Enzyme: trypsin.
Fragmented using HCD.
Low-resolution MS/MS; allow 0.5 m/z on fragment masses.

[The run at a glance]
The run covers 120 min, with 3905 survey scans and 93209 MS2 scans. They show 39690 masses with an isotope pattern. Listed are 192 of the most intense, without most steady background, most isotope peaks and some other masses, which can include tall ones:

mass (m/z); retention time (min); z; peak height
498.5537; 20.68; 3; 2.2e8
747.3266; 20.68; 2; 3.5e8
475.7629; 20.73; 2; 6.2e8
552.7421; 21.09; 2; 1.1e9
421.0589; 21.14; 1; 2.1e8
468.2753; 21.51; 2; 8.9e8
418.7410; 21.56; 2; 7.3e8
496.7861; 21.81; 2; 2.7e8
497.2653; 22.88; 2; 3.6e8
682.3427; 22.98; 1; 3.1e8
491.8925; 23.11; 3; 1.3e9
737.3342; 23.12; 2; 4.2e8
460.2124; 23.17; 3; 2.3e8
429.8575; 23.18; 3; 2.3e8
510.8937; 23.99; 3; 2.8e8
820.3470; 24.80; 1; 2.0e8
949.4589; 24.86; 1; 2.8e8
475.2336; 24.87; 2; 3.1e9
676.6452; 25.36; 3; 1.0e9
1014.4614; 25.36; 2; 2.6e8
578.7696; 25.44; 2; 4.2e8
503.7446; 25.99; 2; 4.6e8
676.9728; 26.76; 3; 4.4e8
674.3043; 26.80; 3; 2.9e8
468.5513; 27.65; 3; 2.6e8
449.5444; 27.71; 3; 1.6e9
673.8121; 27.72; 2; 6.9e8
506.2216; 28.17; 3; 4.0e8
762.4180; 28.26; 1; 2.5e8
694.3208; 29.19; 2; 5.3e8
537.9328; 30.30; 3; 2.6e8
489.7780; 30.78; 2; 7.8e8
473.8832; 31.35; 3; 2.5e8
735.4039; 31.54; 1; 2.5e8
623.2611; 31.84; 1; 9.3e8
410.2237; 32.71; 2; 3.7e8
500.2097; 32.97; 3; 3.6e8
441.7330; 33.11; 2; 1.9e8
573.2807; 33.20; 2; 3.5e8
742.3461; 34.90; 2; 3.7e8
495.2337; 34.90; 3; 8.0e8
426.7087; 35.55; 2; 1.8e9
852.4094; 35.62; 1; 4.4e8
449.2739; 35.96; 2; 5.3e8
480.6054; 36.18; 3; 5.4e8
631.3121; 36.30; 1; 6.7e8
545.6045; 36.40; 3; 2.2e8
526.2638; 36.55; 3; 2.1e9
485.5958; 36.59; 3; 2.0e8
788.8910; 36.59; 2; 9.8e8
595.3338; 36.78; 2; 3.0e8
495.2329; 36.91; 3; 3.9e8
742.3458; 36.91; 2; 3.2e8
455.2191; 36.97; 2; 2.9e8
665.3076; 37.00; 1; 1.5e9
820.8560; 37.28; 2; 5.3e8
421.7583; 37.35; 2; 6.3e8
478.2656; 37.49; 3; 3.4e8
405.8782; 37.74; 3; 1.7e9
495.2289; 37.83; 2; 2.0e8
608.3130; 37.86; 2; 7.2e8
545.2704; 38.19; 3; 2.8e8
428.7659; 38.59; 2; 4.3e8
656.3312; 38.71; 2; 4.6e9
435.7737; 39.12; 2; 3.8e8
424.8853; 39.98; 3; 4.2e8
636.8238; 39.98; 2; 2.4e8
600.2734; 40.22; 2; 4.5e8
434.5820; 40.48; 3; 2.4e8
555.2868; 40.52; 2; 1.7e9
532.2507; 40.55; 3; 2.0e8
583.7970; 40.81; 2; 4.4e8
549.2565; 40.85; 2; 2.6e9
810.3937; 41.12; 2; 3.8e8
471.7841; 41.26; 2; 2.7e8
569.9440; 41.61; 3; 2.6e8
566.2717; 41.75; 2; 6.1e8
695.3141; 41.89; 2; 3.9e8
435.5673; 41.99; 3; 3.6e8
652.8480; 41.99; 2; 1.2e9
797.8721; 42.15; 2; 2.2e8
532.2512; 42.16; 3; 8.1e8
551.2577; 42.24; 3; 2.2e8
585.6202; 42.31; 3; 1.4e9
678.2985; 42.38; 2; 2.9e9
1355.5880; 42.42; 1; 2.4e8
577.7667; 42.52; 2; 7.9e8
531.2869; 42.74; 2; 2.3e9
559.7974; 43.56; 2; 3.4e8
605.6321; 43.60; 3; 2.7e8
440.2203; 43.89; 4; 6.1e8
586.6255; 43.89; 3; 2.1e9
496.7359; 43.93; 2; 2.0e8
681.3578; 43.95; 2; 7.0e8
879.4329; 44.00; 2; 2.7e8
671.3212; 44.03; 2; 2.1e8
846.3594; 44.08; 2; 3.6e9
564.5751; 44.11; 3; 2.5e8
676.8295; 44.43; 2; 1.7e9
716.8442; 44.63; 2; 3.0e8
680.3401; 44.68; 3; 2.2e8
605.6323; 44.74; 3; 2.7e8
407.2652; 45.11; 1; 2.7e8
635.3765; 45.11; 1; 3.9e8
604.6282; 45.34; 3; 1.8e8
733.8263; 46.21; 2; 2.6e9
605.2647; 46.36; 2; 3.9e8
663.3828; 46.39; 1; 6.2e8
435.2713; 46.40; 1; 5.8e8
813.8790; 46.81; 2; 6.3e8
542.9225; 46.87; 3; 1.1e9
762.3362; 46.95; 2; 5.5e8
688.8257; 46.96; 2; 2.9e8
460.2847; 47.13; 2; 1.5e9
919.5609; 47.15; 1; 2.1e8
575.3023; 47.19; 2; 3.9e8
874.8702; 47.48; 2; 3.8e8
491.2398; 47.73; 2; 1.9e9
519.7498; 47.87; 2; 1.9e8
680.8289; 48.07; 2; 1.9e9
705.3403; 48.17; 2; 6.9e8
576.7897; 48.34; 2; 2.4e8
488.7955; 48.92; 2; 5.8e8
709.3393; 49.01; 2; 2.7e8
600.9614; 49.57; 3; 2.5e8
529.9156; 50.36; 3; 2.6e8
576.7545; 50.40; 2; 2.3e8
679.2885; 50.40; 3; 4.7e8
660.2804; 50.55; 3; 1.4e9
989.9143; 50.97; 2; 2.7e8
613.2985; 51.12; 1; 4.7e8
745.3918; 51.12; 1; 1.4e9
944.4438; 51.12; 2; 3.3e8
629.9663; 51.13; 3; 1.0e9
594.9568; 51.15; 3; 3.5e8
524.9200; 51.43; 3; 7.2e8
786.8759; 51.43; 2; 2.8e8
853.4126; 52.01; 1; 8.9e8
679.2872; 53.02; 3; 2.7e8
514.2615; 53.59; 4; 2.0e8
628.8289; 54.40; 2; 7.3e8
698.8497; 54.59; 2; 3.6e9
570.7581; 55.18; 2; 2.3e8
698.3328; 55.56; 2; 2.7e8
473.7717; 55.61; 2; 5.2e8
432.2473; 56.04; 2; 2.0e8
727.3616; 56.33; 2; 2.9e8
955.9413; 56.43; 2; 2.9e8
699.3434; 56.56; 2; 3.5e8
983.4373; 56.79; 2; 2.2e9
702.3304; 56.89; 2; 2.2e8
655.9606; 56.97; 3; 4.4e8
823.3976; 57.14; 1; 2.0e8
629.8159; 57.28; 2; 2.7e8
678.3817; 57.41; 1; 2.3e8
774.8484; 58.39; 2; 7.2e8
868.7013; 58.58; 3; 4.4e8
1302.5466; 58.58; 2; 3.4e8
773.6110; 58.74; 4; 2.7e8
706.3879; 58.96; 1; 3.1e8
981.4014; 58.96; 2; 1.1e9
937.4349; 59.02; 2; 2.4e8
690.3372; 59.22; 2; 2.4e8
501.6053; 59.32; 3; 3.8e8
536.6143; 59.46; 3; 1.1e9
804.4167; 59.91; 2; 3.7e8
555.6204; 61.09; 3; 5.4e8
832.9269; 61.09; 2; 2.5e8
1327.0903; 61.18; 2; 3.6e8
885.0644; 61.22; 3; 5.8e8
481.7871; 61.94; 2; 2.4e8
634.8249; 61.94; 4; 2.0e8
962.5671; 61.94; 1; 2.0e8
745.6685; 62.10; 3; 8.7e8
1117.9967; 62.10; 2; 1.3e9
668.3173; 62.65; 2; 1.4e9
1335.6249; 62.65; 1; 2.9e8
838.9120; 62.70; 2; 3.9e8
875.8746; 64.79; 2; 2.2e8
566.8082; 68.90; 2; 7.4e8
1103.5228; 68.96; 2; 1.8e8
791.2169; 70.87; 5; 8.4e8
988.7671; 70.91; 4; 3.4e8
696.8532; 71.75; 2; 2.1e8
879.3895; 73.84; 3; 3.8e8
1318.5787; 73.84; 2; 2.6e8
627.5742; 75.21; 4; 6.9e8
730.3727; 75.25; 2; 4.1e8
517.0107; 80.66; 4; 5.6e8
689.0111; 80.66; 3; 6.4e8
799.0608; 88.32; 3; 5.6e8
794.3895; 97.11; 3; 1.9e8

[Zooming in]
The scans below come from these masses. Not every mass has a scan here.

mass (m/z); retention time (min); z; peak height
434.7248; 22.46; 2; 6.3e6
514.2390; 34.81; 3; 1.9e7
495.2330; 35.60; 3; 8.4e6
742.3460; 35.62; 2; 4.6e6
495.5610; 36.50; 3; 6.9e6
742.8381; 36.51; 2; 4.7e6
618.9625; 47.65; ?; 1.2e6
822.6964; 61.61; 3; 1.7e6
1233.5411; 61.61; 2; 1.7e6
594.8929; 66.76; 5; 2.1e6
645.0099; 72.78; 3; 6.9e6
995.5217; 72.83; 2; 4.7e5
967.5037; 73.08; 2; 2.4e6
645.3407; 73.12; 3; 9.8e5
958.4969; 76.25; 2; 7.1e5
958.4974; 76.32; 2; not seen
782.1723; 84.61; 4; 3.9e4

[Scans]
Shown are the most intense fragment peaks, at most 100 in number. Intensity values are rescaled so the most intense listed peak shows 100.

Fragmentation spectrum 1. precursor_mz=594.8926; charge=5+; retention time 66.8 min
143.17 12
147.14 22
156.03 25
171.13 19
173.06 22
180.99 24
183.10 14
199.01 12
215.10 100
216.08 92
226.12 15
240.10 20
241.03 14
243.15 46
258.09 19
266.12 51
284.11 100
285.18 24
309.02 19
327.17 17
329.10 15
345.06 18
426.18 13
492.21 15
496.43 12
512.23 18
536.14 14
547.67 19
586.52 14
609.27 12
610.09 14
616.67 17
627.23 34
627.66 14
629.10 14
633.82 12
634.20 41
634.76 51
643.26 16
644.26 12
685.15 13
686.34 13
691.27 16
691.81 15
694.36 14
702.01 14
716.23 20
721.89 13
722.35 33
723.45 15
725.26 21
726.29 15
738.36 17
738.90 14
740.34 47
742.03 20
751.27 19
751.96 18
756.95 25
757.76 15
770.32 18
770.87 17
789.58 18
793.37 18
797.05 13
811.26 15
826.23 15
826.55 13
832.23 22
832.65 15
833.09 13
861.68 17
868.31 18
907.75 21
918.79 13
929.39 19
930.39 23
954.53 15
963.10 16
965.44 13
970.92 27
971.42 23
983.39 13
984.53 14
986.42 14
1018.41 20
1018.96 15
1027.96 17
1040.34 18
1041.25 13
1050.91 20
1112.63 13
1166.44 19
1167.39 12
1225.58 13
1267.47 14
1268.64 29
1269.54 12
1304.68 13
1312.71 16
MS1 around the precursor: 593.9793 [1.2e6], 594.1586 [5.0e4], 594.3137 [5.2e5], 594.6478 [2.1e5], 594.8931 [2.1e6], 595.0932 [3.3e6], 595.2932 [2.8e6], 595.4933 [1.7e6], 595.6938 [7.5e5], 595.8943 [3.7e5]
Likeliest peptide: IESQEN[Deamidated]SKLSQEFHSLEDKLDLDHK
Confidence in the match: doubtful
Other possibilities: IESQENSKLSQ[Deamidated]EFHSLEDKLDLDHK [doubtful]; IESQ[Deamidated]ENSKLSQEFHSLEDKLDLDHK [doubtful]
Positional isomers that this scan does not fully resolve.
Fragments explained for the first candidate:
y1: 147.14
y2: 284.11
y4: 512.23
y5: 627.23
y6: 740.34
y7: 868.31
y8: 983.39
y9: 1112.63
y10: 1225.58
y11: 1312.71
y12++: 725.26
y16++: 970.92
y17++: 1027.96
b2: 243.15
b16++: 930.39
y2-H2O: 266.12
y5-H2O: 609.27
y8-H2O: 965.44
a2: 215.10
y6-H2O or y18-H2O+++: 722.35

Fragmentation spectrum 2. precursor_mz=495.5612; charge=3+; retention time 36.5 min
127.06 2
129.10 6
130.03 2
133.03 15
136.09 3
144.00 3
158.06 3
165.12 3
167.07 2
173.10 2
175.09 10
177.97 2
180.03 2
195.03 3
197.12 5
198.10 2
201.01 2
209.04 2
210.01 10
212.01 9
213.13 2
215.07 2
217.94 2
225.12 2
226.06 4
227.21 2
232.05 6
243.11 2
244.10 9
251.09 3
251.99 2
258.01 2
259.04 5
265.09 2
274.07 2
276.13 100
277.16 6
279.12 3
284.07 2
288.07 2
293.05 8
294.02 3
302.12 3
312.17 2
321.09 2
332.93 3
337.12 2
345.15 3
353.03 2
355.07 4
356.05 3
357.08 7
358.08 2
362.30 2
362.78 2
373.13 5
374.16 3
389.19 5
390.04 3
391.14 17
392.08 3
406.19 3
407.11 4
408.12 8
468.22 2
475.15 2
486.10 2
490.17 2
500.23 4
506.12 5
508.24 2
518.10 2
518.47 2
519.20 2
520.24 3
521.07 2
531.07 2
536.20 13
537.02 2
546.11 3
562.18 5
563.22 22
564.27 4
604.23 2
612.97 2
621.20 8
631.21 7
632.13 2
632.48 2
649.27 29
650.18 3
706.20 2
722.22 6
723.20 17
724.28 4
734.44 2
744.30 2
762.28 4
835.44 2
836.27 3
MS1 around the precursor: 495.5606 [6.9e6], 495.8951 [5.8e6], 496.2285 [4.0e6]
Likeliest peptide: KDYELLC[Carbamidomethyl]GDN[Deamidated]TR
Confidence in the match: confident
Peaks accounted for:
y1: 175.09
y2: 276.13
y3: 391.14
y4: 506.12
y5: 563.22
y6: 723.20
y7: 836.27
y10++: 621.20
b2: 244.10
b3: 407.11
b4: 536.20
b5: 649.27
b6: 762.28
y1-NH3: 158.06
b2-H2O: 226.06
b3-H2O: 389.19
immonium Y: 136.09
y3 isotope: 392.08
b4 isotope: 537.02
y5 isotope: 564.27
b5 isotope: 650.18
y6 isotope: 724.28

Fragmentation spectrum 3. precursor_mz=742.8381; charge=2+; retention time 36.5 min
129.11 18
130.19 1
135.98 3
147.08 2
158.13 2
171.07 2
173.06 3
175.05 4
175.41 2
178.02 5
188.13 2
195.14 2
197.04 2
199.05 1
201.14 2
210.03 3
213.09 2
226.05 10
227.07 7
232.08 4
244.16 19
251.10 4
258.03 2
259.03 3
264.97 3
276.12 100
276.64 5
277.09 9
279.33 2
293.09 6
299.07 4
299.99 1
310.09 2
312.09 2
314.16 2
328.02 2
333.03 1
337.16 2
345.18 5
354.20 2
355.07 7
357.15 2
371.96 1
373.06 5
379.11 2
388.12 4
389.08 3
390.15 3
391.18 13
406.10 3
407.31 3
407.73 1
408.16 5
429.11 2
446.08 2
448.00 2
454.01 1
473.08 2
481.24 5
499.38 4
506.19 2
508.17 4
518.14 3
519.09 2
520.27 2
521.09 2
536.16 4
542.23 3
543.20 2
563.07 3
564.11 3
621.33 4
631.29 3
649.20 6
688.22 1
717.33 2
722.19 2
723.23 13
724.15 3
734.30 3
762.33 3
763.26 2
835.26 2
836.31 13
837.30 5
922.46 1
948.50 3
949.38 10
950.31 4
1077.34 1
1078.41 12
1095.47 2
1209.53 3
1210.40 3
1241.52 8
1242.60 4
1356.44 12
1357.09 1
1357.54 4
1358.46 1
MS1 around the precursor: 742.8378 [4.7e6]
Same neutral mass as scan 2, at another charge and at about the same time. The peaks in common include that scan's b6, y1, y2, y3, y4, y5, y6 and y7.
Likeliest peptide: KDYELLC[Carbamidomethyl]GDN[Deamidated]TR
Confidence in the match: confident
Peaks accounted for:
y1: 175.05
y2: 276.12
y3: 391.18
y4: 506.19
y5: 563.07
y6: 723.23
y7: 836.31
y8: 949.38
y9: 1078.41
y10: 1241.52
y11: 1356.44
b2: 244.16
b4: 536.16
b5: 649.20
b6: 762.33
b10: 1209.53
y1-NH3: 158.13
y2-NH3: 259.03
b2-H2O: 226.05
b3-NH3: 390.15
b4-H2O: 518.14
b5-H2O: 631.29
a4: 508.17
immonium Y: 135.98
y6 isotope: 724.15
b6 isotope: 763.26
y7 isotope: 837.30
y8 isotope: 950.31
b10 isotope: 1210.40
y10 isotope: 1242.60

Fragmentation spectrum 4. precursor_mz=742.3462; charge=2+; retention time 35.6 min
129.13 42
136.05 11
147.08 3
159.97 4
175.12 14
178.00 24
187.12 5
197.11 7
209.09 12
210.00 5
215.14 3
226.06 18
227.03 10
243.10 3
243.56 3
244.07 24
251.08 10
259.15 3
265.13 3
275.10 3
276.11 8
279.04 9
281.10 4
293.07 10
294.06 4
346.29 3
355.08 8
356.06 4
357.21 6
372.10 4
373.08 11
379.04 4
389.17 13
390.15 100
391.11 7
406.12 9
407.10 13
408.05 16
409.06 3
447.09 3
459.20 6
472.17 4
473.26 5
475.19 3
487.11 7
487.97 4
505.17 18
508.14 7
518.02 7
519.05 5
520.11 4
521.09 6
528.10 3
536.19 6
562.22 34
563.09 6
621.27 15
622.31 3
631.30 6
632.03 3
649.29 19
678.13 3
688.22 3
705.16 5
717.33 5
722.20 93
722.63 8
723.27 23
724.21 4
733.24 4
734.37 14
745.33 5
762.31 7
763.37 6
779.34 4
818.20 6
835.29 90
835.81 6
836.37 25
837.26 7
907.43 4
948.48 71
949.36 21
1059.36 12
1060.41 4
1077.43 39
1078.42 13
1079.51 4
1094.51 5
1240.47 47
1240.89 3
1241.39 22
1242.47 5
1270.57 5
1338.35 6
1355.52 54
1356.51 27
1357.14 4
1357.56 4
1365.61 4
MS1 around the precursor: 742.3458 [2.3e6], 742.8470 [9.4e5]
Relative to scan 3, the neutral mass is about 0.98 Da lighter. Recurring here: that scan's b2, b4, b5, b6, y1 and y2.
Likeliest peptide: KDYELLC[Carbamidomethyl]GDNTR
Confidence in the match: confident
Peaks accounted for:
y1: 175.12
y2: 276.11
y3: 390.15
y4: 505.17
y5: 562.22
y6: 722.20
y7: 835.29
y8: 948.48
y9: 1077.43
y10: 1240.47
y11: 1355.52
b2: 244.07
b3: 407.10
b4: 536.19
b5: 649.29
b6: 762.31
b9: 1094.51
y2-NH3: 259.15
y3-H2O: 372.10
y3-NH3: 373.08
y4-H2O: 487.11
y6-NH3: 705.16
y7-NH3: 818.20
y9-H2O: 1059.36
b2-H2O: 226.06
b3-H2O: 389.17
b5-H2O: 631.30
b6-NH3: 745.33
a3: 379.04
a4: 508.14
a5: 621.27
precursor-H2O++: 733.24
immonium Y: 136.05
y3 isotope: 391.11
y5 isotope: 563.09
y8 isotope: 949.36
y9 isotope: 1078.42
y11 isotope: 1356.51

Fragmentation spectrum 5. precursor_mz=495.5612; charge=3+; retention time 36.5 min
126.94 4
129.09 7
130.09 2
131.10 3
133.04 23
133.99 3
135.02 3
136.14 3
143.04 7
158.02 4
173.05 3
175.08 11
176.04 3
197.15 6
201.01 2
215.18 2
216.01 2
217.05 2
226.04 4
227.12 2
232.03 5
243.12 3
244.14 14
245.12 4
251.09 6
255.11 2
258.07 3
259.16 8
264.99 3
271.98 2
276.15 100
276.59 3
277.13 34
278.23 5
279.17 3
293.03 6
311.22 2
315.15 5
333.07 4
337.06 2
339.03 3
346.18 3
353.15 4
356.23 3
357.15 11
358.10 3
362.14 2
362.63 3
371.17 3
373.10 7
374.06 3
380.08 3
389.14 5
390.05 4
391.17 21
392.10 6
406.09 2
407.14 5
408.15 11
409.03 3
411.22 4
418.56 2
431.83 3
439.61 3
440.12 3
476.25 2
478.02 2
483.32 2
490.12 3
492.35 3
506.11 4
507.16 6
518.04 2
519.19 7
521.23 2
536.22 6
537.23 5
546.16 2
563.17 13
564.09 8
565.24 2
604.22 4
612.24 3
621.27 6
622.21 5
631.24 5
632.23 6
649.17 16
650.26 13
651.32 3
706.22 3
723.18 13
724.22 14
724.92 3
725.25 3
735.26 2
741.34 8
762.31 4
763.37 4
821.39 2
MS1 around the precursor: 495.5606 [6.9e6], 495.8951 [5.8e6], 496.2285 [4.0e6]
Same precursor as scan 2 and at about the same time. Shared peaks include scan 2's b5, b6, y1, y2, y3, y4, y5 and y6.
Likeliest peptide: KDYELLC[Carbamidomethyl]GDN[Deamidated]TR
Confidence in the match: confident
Peaks accounted for:
y1: 175.08
y2: 276.15
y3: 391.17
y4: 506.11
y5: 563.17
y6: 723.18
b2: 244.14
b3: 407.14
b4: 536.22
b5: 649.17
b6: 762.31
immonium Y: 136.14
y3 isotope: 392.10

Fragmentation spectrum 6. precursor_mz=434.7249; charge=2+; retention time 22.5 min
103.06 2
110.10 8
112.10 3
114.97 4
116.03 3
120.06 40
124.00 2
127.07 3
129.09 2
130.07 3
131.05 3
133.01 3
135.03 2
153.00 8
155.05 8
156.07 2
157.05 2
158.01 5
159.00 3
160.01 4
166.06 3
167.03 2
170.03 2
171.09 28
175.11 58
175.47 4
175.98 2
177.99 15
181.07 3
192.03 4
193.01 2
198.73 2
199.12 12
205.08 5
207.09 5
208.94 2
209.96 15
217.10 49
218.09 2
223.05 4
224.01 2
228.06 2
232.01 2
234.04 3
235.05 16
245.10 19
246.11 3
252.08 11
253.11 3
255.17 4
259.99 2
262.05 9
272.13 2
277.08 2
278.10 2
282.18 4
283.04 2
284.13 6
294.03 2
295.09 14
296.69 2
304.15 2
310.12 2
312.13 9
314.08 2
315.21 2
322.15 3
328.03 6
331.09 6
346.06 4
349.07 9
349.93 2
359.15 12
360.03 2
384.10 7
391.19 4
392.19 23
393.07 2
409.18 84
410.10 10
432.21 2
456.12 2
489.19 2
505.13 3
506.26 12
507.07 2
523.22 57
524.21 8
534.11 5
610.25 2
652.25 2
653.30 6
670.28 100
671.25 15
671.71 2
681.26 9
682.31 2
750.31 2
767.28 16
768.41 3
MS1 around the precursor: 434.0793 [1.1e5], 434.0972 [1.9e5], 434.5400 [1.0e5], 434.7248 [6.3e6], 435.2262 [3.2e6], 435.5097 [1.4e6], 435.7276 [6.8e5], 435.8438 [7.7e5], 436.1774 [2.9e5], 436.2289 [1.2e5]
Likeliest peptide: TPFNPHR
Confidence in the match: confident
Peaks accounted for:
y1: 175.11
y2: 312.13
y3: 409.18
y4: 523.22
y4++: 262.05
y5: 670.28
y6: 767.28
b2: 199.12
b3: 346.06
y1-H2O: 157.05
y1-NH3: 158.01
y2-NH3: 295.09
y3-H2O: 391.19
y3-NH3: 392.19
y4-NH3: 506.26
y5-NH3: 653.30
y6-NH3: 750.31
b2-H2O: 181.07
b3-H2O: 328.03
a2: 171.09
immonium H: 110.10
immonium F: 120.06
y3-NH3 isotope: 393.07
y3 isotope: 410.10
y4-NH3 isotope: 507.07
y4 isotope: 524.21
y5 isotope: 671.25
y6 isotope: 768.41

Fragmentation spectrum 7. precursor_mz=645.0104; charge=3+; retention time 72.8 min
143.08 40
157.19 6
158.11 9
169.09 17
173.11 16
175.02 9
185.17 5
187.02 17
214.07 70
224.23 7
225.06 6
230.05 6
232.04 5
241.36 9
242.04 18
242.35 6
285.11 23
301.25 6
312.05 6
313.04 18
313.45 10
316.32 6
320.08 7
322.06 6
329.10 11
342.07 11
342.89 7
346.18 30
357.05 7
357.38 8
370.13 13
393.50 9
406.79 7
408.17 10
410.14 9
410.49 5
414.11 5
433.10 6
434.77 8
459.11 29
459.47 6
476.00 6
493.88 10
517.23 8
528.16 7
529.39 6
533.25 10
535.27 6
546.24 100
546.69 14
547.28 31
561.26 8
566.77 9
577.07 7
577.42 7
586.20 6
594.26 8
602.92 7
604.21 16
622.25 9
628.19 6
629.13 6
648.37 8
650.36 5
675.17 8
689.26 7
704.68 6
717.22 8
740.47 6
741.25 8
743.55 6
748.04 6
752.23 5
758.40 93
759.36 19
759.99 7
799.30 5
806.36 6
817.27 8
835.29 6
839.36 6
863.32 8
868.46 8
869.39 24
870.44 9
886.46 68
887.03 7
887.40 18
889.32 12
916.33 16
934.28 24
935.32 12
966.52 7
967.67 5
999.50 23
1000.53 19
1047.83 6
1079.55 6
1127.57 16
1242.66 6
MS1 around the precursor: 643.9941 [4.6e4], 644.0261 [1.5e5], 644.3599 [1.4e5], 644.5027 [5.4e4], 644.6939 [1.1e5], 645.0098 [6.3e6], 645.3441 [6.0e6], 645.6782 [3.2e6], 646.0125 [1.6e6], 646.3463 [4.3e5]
Likeliest peptide: AAAVSSGFDGAIQLVSLNGR
Confidence in the match: confident
Peaks accounted for:
y1: 175.02
y2: 232.04
y3: 346.18
y4++: 230.05
y5: 546.24
y7: 758.40
y8: 886.46
y9: 999.50
y11: 1127.57
y12: 1242.66
y12++: 622.25
b2: 143.08
b3: 214.07
b4: 313.04
b9: 806.36
b10: 863.32
b11: 934.28
y3-NH3: 329.10
y7-H2O: 740.47
y8-H2O: 868.46
y8-NH3: 869.39
b11-H2O: 916.33
a4: 285.11
y7 isotope: 759.36
y8-NH3 isotope: 870.44
b11 isotope: 935.32

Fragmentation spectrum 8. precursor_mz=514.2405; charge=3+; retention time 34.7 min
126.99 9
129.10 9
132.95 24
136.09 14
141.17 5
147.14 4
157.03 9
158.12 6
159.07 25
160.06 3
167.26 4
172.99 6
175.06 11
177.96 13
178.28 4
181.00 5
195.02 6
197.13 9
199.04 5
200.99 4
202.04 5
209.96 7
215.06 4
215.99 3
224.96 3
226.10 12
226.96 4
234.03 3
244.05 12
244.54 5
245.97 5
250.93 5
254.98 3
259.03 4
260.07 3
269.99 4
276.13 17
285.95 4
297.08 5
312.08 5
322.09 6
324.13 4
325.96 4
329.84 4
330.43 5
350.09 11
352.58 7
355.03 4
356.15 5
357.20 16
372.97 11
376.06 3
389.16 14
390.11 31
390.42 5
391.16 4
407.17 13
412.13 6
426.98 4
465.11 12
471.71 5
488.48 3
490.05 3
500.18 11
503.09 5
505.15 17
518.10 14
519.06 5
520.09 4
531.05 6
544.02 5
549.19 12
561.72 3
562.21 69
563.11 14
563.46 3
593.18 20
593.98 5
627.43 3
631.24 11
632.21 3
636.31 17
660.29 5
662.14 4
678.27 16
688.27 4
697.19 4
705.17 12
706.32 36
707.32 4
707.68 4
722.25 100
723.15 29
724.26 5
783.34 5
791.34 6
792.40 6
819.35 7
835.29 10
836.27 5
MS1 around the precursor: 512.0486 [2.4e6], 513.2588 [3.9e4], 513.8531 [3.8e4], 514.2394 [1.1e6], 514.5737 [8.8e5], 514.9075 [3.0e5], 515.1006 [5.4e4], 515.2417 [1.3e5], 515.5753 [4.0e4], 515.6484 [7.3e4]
Relative to scan 4, the neutral mass is about 57.02 Da heavier. Recurring here: that scan's b3, y1, y2, y3, y4, y5, y6 and y7. Moved by the same mass: scan 4's b4 to 593.18, b5 to 706.32, b6 to 819.35.
Likeliest peptide: KDYE[Carbamidomethyl]LLC[Carbamidomethyl]GDNTR
Confidence in the match: leaning
Peaks accounted for:
y1: 175.06
y2: 276.13
y3: 390.11
y4: 505.15
y5: 562.21
y6: 722.25
y7: 835.29
b2: 244.05
b3: 407.17
b4: 593.18
b5: 706.32
b6: 819.35
y1-H2O: 157.03
y6-NH3: 705.17
b2-H2O: 226.10
b3-H2O: 389.16
b5-H2O: 688.27
a5: 678.27
immonium Y: 136.09
y5 isotope: 563.11
b4 isotope: 593.98
b5 isotope: 707.32
y6 isotope: 723.15
y7 isotope: 836.27

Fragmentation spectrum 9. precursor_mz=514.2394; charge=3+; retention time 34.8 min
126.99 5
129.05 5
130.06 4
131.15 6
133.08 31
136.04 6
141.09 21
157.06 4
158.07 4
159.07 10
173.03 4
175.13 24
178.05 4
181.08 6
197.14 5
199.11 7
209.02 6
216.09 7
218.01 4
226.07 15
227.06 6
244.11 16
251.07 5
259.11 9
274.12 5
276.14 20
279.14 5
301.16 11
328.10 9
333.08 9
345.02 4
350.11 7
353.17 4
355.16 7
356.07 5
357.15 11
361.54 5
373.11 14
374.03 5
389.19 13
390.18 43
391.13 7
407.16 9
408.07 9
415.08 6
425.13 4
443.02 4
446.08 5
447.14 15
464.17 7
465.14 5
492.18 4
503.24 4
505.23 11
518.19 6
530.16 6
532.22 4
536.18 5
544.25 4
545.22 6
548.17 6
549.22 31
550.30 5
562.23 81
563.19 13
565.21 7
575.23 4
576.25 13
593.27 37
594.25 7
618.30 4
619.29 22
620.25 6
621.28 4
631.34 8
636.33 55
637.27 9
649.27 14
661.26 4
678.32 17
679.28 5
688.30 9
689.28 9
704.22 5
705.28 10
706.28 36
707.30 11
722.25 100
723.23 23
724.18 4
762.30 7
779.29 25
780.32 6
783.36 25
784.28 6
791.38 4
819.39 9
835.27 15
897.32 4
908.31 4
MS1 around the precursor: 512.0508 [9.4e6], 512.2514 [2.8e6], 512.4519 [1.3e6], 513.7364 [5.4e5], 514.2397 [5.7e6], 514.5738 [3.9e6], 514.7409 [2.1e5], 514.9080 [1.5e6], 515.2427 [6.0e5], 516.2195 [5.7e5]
Likeliest peptide: no confident match

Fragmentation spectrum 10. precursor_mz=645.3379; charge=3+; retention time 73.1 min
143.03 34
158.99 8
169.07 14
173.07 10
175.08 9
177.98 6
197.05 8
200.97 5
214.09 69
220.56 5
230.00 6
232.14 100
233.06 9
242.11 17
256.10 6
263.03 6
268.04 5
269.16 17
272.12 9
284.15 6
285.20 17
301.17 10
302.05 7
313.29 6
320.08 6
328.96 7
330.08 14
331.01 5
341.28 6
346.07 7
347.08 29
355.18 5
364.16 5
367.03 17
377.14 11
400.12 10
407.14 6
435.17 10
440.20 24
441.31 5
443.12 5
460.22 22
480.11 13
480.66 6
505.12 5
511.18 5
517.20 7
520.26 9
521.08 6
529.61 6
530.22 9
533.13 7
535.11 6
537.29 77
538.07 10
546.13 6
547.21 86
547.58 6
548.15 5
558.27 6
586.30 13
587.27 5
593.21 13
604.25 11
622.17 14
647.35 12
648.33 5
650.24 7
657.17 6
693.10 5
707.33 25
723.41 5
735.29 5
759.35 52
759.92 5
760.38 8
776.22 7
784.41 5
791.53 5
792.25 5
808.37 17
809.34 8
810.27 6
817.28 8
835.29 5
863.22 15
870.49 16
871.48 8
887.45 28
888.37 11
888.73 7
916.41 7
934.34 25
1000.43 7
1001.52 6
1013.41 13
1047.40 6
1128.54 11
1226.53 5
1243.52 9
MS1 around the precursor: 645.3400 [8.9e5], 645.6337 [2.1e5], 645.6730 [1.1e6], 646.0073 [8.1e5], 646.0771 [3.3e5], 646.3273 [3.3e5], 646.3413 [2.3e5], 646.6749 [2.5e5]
Compared with scan 7, this peptide measures about 0.98 Da heavier. Recurring here: scan 7's b2, b3, b10, b11, y1, y2 and y12++.
Likeliest peptide: AAAVSSGFDGAIQLVSLN[Deamidated]GR
Confidence in the match: confident
Peaks accounted for:
y1: 175.08
y2: 232.14
y3: 347.08
y4: 460.22
y5: 547.21
y7: 759.35
y8: 887.45
y9: 1000.43
y11: 1128.54
y12: 1243.52
y12++: 622.17
b2: 143.03
b3: 214.09
b5: 400.12
b10: 863.22
b11: 934.34
b12: 1047.40
y3-NH3: 330.08
y4-NH3: 443.12
y5-NH3: 530.22
y8-NH3: 870.49
y12-NH3: 1226.53
y8-NH3 isotope: 871.48
y8 isotope: 888.37
y9 isotope: 1001.52

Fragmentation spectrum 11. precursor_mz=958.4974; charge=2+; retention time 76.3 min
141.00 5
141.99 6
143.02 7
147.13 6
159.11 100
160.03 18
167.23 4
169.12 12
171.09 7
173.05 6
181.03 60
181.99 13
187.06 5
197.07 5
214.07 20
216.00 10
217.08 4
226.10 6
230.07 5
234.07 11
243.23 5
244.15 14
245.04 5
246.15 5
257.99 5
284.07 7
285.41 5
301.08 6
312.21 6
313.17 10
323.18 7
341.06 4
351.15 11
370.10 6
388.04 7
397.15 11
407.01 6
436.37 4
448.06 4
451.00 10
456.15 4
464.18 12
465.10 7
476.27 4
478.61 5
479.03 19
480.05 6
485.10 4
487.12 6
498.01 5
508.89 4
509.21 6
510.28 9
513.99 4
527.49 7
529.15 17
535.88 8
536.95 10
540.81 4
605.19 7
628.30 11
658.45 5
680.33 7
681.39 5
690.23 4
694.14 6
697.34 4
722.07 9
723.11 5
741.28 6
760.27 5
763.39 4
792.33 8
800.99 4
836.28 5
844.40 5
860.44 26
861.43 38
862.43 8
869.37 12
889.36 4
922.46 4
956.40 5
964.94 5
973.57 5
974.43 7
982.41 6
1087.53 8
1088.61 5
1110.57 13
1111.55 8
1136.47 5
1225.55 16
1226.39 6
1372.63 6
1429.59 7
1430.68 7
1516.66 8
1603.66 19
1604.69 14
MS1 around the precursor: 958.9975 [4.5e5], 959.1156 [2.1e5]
Against scan 7, the neutral mass is about 17.03 Da lighter. Shared peaks include scan 7's b2, b3 and b4. Shifted by that mass: that scan's y5 to 529.15, y7 to 741.28, y8 to 869.37, y9 to 982.41, y11 to 1110.57.
Likeliest peptide: AAAVSSGFDGAIQLVSLN[Ammonia-loss]GR
Confidence in the match: leaning
Peaks accounted for:
y5: 529.15
y6: 628.30
y7: 741.28
y8: 869.37
y9: 982.41
y11: 1110.57
y12: 1225.55
y13: 1372.63
y14: 1429.59
y15: 1516.66
y16: 1603.66
b2: 143.02
b3: 214.07
b4: 313.17
b6: 487.12
y11 isotope: 1111.55
y12 isotope: 1226.39
y14 isotope: 1430.68
y16 isotope: 1604.69

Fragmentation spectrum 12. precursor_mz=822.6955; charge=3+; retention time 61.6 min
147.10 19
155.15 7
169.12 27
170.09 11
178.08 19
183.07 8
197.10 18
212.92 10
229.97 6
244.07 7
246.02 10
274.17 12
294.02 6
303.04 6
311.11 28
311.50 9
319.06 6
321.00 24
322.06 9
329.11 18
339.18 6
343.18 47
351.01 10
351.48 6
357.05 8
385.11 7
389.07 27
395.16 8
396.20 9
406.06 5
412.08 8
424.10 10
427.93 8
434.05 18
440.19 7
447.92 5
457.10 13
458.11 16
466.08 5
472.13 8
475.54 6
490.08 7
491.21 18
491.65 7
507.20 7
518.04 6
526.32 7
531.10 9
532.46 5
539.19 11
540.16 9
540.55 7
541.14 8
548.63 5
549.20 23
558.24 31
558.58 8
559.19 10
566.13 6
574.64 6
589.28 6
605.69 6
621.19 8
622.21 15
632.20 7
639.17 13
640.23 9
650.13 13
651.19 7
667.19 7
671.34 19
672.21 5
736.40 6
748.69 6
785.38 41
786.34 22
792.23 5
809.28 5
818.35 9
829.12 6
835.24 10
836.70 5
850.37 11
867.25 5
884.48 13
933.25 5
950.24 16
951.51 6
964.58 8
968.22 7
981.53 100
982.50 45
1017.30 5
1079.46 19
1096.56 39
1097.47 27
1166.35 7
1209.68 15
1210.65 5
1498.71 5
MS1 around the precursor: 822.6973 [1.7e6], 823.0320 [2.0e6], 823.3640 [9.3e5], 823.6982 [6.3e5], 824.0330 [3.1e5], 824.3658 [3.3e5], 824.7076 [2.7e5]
Likeliest peptide: C[Carbamidomethyl]C[Carbamidomethyl]LDTC[Carbamidomethyl]GTEC[Carbamidomethyl]LDPVNITNPVK
Confidence in the match: confident
Peaks accounted for:
y1: 147.10
y2: 246.02
y3: 343.18
y4: 457.10
y5: 558.24
y6: 671.34
y7: 785.38
y8: 884.48
y9: 981.53
y9++: 491.21
y10: 1096.56
y11: 1209.68
y13: 1498.71
y15++: 829.12
b2: 321.00
b3: 434.05
b5: 650.13
b7: 867.25
b8: 968.22
y4-NH3: 440.19
y9-NH3: 964.58
b2-H2O: 303.04
b4-H2O: 531.10
b5-H2O: 632.20
b8-H2O: 950.24
a5: 622.21
b5 isotope: 651.19
y6 isotope: 672.21
y7 isotope: 786.34
y9 isotope: 982.50
y10 isotope: 1097.47
y11 isotope: 1210.65

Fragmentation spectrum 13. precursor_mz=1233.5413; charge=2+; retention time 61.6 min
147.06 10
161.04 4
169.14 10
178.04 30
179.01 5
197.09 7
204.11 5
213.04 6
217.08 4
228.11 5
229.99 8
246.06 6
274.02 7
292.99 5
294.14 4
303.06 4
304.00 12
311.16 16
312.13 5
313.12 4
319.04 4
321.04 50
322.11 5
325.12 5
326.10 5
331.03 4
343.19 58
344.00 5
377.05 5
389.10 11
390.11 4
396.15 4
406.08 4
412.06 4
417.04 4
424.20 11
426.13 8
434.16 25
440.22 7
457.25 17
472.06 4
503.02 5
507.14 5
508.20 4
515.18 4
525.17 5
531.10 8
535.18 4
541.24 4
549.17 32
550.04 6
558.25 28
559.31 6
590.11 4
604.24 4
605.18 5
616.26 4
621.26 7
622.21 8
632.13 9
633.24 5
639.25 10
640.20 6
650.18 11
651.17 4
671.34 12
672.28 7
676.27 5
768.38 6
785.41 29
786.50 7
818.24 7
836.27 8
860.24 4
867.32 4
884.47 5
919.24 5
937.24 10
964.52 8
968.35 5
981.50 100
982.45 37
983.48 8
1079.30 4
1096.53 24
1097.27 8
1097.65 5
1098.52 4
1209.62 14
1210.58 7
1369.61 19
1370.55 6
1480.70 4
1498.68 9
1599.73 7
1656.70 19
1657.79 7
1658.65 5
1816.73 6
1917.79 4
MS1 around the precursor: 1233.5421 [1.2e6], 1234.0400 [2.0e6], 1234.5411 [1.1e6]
Same neutral mass as scan 12, in a different charge state and at about the same time. Recurring here: that scan's y5, y6, y7, y8, y9, y10, y11 and y13.
Likeliest peptide: C[Carbamidomethyl]C[Carbamidomethyl]LDTC[Carbamidomethyl]GTEC[Carbamidomethyl]LDPVNITNPVK
Confidence in the match: confident
Peaks accounted for:
y1: 147.06
y2: 246.06
y3: 343.19
y4: 457.25
y5: 558.25
y6: 671.34
y7: 785.41
y8: 884.47
y9: 981.50
y10: 1096.53
y11: 1209.62
y12: 1369.61
y13: 1498.68
y14: 1599.73
y15: 1656.70
y16: 1816.73
y17: 1917.79
b2: 321.04
b3: 434.16
b4: 549.17
b5: 650.18
b7: 867.32
b8: 968.35
b9: 1097.27
y2-H2O: 228.11
y3-H2O: 325.12
y3-NH3: 326.10
y4-NH3: 440.22
y5-NH3: 541.24
y7-NH3: 768.38
y9-NH3: 964.52
y13-H2O: 1480.70
b2-H2O: 303.06
b2-NH3: 304.00
b3-NH3: 417.04
b4-H2O: 531.10
b5-H2O: 632.13
b9-H2O: 1079.30
a2: 292.99
a3: 406.08
a5: 622.21
b4 isotope: 550.04
y5 isotope: 559.31
b5-H2O isotope: 633.24
b5 isotope: 651.17
y7 isotope: 786.50
y9 isotope: 982.45
y11 isotope: 1210.58
y15 isotope: 1657.79

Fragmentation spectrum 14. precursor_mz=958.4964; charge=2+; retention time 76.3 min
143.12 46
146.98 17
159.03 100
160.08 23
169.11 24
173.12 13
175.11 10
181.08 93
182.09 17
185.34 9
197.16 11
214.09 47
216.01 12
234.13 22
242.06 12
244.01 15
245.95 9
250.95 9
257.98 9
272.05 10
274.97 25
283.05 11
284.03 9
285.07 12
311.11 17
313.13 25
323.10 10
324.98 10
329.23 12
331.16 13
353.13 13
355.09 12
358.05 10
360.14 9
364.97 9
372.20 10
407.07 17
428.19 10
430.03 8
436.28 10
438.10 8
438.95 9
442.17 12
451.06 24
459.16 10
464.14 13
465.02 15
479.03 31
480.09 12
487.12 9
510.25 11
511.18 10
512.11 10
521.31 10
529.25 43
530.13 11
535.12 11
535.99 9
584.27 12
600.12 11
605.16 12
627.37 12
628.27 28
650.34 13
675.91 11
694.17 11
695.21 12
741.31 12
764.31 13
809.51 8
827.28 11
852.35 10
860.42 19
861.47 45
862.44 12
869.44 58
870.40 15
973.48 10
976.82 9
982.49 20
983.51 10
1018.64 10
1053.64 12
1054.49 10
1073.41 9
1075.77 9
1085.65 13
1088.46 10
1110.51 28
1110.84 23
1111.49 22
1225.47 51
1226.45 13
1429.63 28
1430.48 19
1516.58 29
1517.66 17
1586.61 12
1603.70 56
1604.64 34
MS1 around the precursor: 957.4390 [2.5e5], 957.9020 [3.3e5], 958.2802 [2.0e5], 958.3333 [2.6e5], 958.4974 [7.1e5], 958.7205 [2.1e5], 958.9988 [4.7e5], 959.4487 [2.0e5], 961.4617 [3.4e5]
Likeliest peptide: unassigned

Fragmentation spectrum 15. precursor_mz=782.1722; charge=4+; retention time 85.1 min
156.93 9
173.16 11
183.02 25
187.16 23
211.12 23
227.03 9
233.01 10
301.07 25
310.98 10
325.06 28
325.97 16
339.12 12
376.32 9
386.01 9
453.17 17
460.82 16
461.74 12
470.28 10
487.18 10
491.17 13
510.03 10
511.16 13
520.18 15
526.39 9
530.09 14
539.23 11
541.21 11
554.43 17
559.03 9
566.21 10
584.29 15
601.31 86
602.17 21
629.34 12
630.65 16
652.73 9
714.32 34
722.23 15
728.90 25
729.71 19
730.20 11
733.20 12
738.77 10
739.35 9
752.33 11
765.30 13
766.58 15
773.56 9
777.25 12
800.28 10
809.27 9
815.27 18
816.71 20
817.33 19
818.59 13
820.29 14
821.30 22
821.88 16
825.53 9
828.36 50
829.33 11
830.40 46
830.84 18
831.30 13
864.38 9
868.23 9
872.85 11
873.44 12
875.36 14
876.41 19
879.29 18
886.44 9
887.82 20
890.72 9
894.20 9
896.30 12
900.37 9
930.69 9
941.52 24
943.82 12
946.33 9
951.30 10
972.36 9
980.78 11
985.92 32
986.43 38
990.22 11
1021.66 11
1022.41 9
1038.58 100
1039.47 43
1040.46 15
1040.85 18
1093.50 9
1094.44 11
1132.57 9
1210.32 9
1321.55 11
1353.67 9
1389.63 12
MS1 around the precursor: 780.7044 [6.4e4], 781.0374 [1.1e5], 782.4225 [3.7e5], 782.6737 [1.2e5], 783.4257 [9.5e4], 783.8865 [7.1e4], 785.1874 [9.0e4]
Likeliest peptide: KLNNLSFLYLDHNSLESVPLNLPESLR
Confidence in the match: confident
Peaks accounted for:
y5: 601.31
y6: 714.32
y7: 828.36
y8: 941.52
y9: 1038.58
y12: 1353.67
b4: 470.28
b7: 817.33
b14++: 830.40
y4-NH3: 487.18
y5-NH3: 584.29
b3-NH3: 339.12
b4-NH3: 453.17
b17-H2O++: 985.92
b9 or b19++: 1093.50
y5 isotope: 602.17
y7 isotope: 829.33
y9 isotope: 1039.47

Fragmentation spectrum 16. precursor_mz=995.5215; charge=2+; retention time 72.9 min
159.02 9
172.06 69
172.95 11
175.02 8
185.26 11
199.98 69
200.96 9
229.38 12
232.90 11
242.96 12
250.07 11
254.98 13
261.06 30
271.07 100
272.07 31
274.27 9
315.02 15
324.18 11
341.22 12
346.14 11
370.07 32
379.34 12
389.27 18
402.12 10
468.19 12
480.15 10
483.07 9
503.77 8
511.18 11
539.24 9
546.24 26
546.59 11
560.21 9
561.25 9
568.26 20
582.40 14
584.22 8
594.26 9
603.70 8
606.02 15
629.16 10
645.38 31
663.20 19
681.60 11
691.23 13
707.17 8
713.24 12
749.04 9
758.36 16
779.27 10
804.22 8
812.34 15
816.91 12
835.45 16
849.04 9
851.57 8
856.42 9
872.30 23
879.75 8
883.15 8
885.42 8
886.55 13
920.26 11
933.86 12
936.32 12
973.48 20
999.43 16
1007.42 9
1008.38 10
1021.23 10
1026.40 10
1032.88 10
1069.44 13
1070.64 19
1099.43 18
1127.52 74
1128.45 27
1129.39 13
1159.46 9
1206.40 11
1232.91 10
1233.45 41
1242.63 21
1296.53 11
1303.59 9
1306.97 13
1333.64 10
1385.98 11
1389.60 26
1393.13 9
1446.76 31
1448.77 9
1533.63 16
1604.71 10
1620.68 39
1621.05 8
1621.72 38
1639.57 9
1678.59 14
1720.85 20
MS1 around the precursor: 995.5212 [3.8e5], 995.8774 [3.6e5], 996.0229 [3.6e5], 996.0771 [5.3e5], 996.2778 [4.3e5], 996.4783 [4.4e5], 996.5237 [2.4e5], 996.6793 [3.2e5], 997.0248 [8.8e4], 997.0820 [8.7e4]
Compared with scan 7, this peptide measures about 57.02 Da heavier. Shared peaks include that scan's y1, y3, y5, y7, y8, y9, y11 and y12. Moved by the same mass: scan 7's b2 to 199.98, b3 to 271.07, b4 to 370.07, b10 to 920.26.
Likeliest peptide: [Carbamidomethyl]-AAAVSSGFDGAIQLVSLNGR
Confidence in the match: leaning
Peaks accounted for:
y1: 175.02
y3: 346.14
y5: 546.24
y6: 645.38
y7: 758.36
y8: 886.55
y9: 999.43
y10: 1070.64
y11: 1127.52
y12: 1242.63
y13: 1389.60
y14: 1446.76
y15: 1533.63
y16: 1620.68
b2: 199.98
b3: 271.07
b4: 370.07
b10: 920.26
b11-H2O: 973.48
a2: 172.06
a3: 242.96
a9: 835.45
y11 isotope: 1128.45

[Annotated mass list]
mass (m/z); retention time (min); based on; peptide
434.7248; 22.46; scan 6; TPFNPHR
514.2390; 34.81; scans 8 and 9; KDYE[Carbamidomethyl]LLC[Carbamidomethyl]GDNTR (uncertain)
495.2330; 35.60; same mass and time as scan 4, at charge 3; KDYELLC[Carbamidomethyl]GDNTR
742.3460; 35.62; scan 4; KDYELLC[Carbamidomethyl]GDNTR
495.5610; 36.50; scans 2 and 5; KDYELLC[Carbamidomethyl]GDN[Deamidated]TR
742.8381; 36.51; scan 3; KDYELLC[Carbamidomethyl]GDN[Deamidated]TR
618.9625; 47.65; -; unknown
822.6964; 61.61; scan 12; C[Carbamidomethyl]C[Carbamidomethyl]LDTC[Carbamidomethyl]GTEC[Carbamidomethyl]LDPVNITNPVK
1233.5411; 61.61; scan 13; C[Carbamidomethyl]C[Carbamidomethyl]LDTC[Carbamidomethyl]GTEC[Carbamidomethyl]LDPVNITNPVK
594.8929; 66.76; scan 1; IESQEN[Deamidated]SKLSQEFHSLEDKLDLDHK (site uncertain)
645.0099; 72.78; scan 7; AAAVSSGFDGAIQLVSLNGR
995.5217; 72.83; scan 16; [Carbamidomethyl]-AAAVSSGFDGAIQLVSLNGR (uncertain)
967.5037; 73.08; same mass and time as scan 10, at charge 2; AAAVSSGFDGAIQLVSLN[Deamidated]GR
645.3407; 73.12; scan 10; AAAVSSGFDGAIQLVSLN[Deamidated]GR
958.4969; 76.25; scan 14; unknown
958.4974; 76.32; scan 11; AAAVSSGFDGAIQLVSLN[Ammonia-loss]GR (uncertain)
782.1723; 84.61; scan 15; KLNNLSFLYLDHNSLESVPLNLPESLR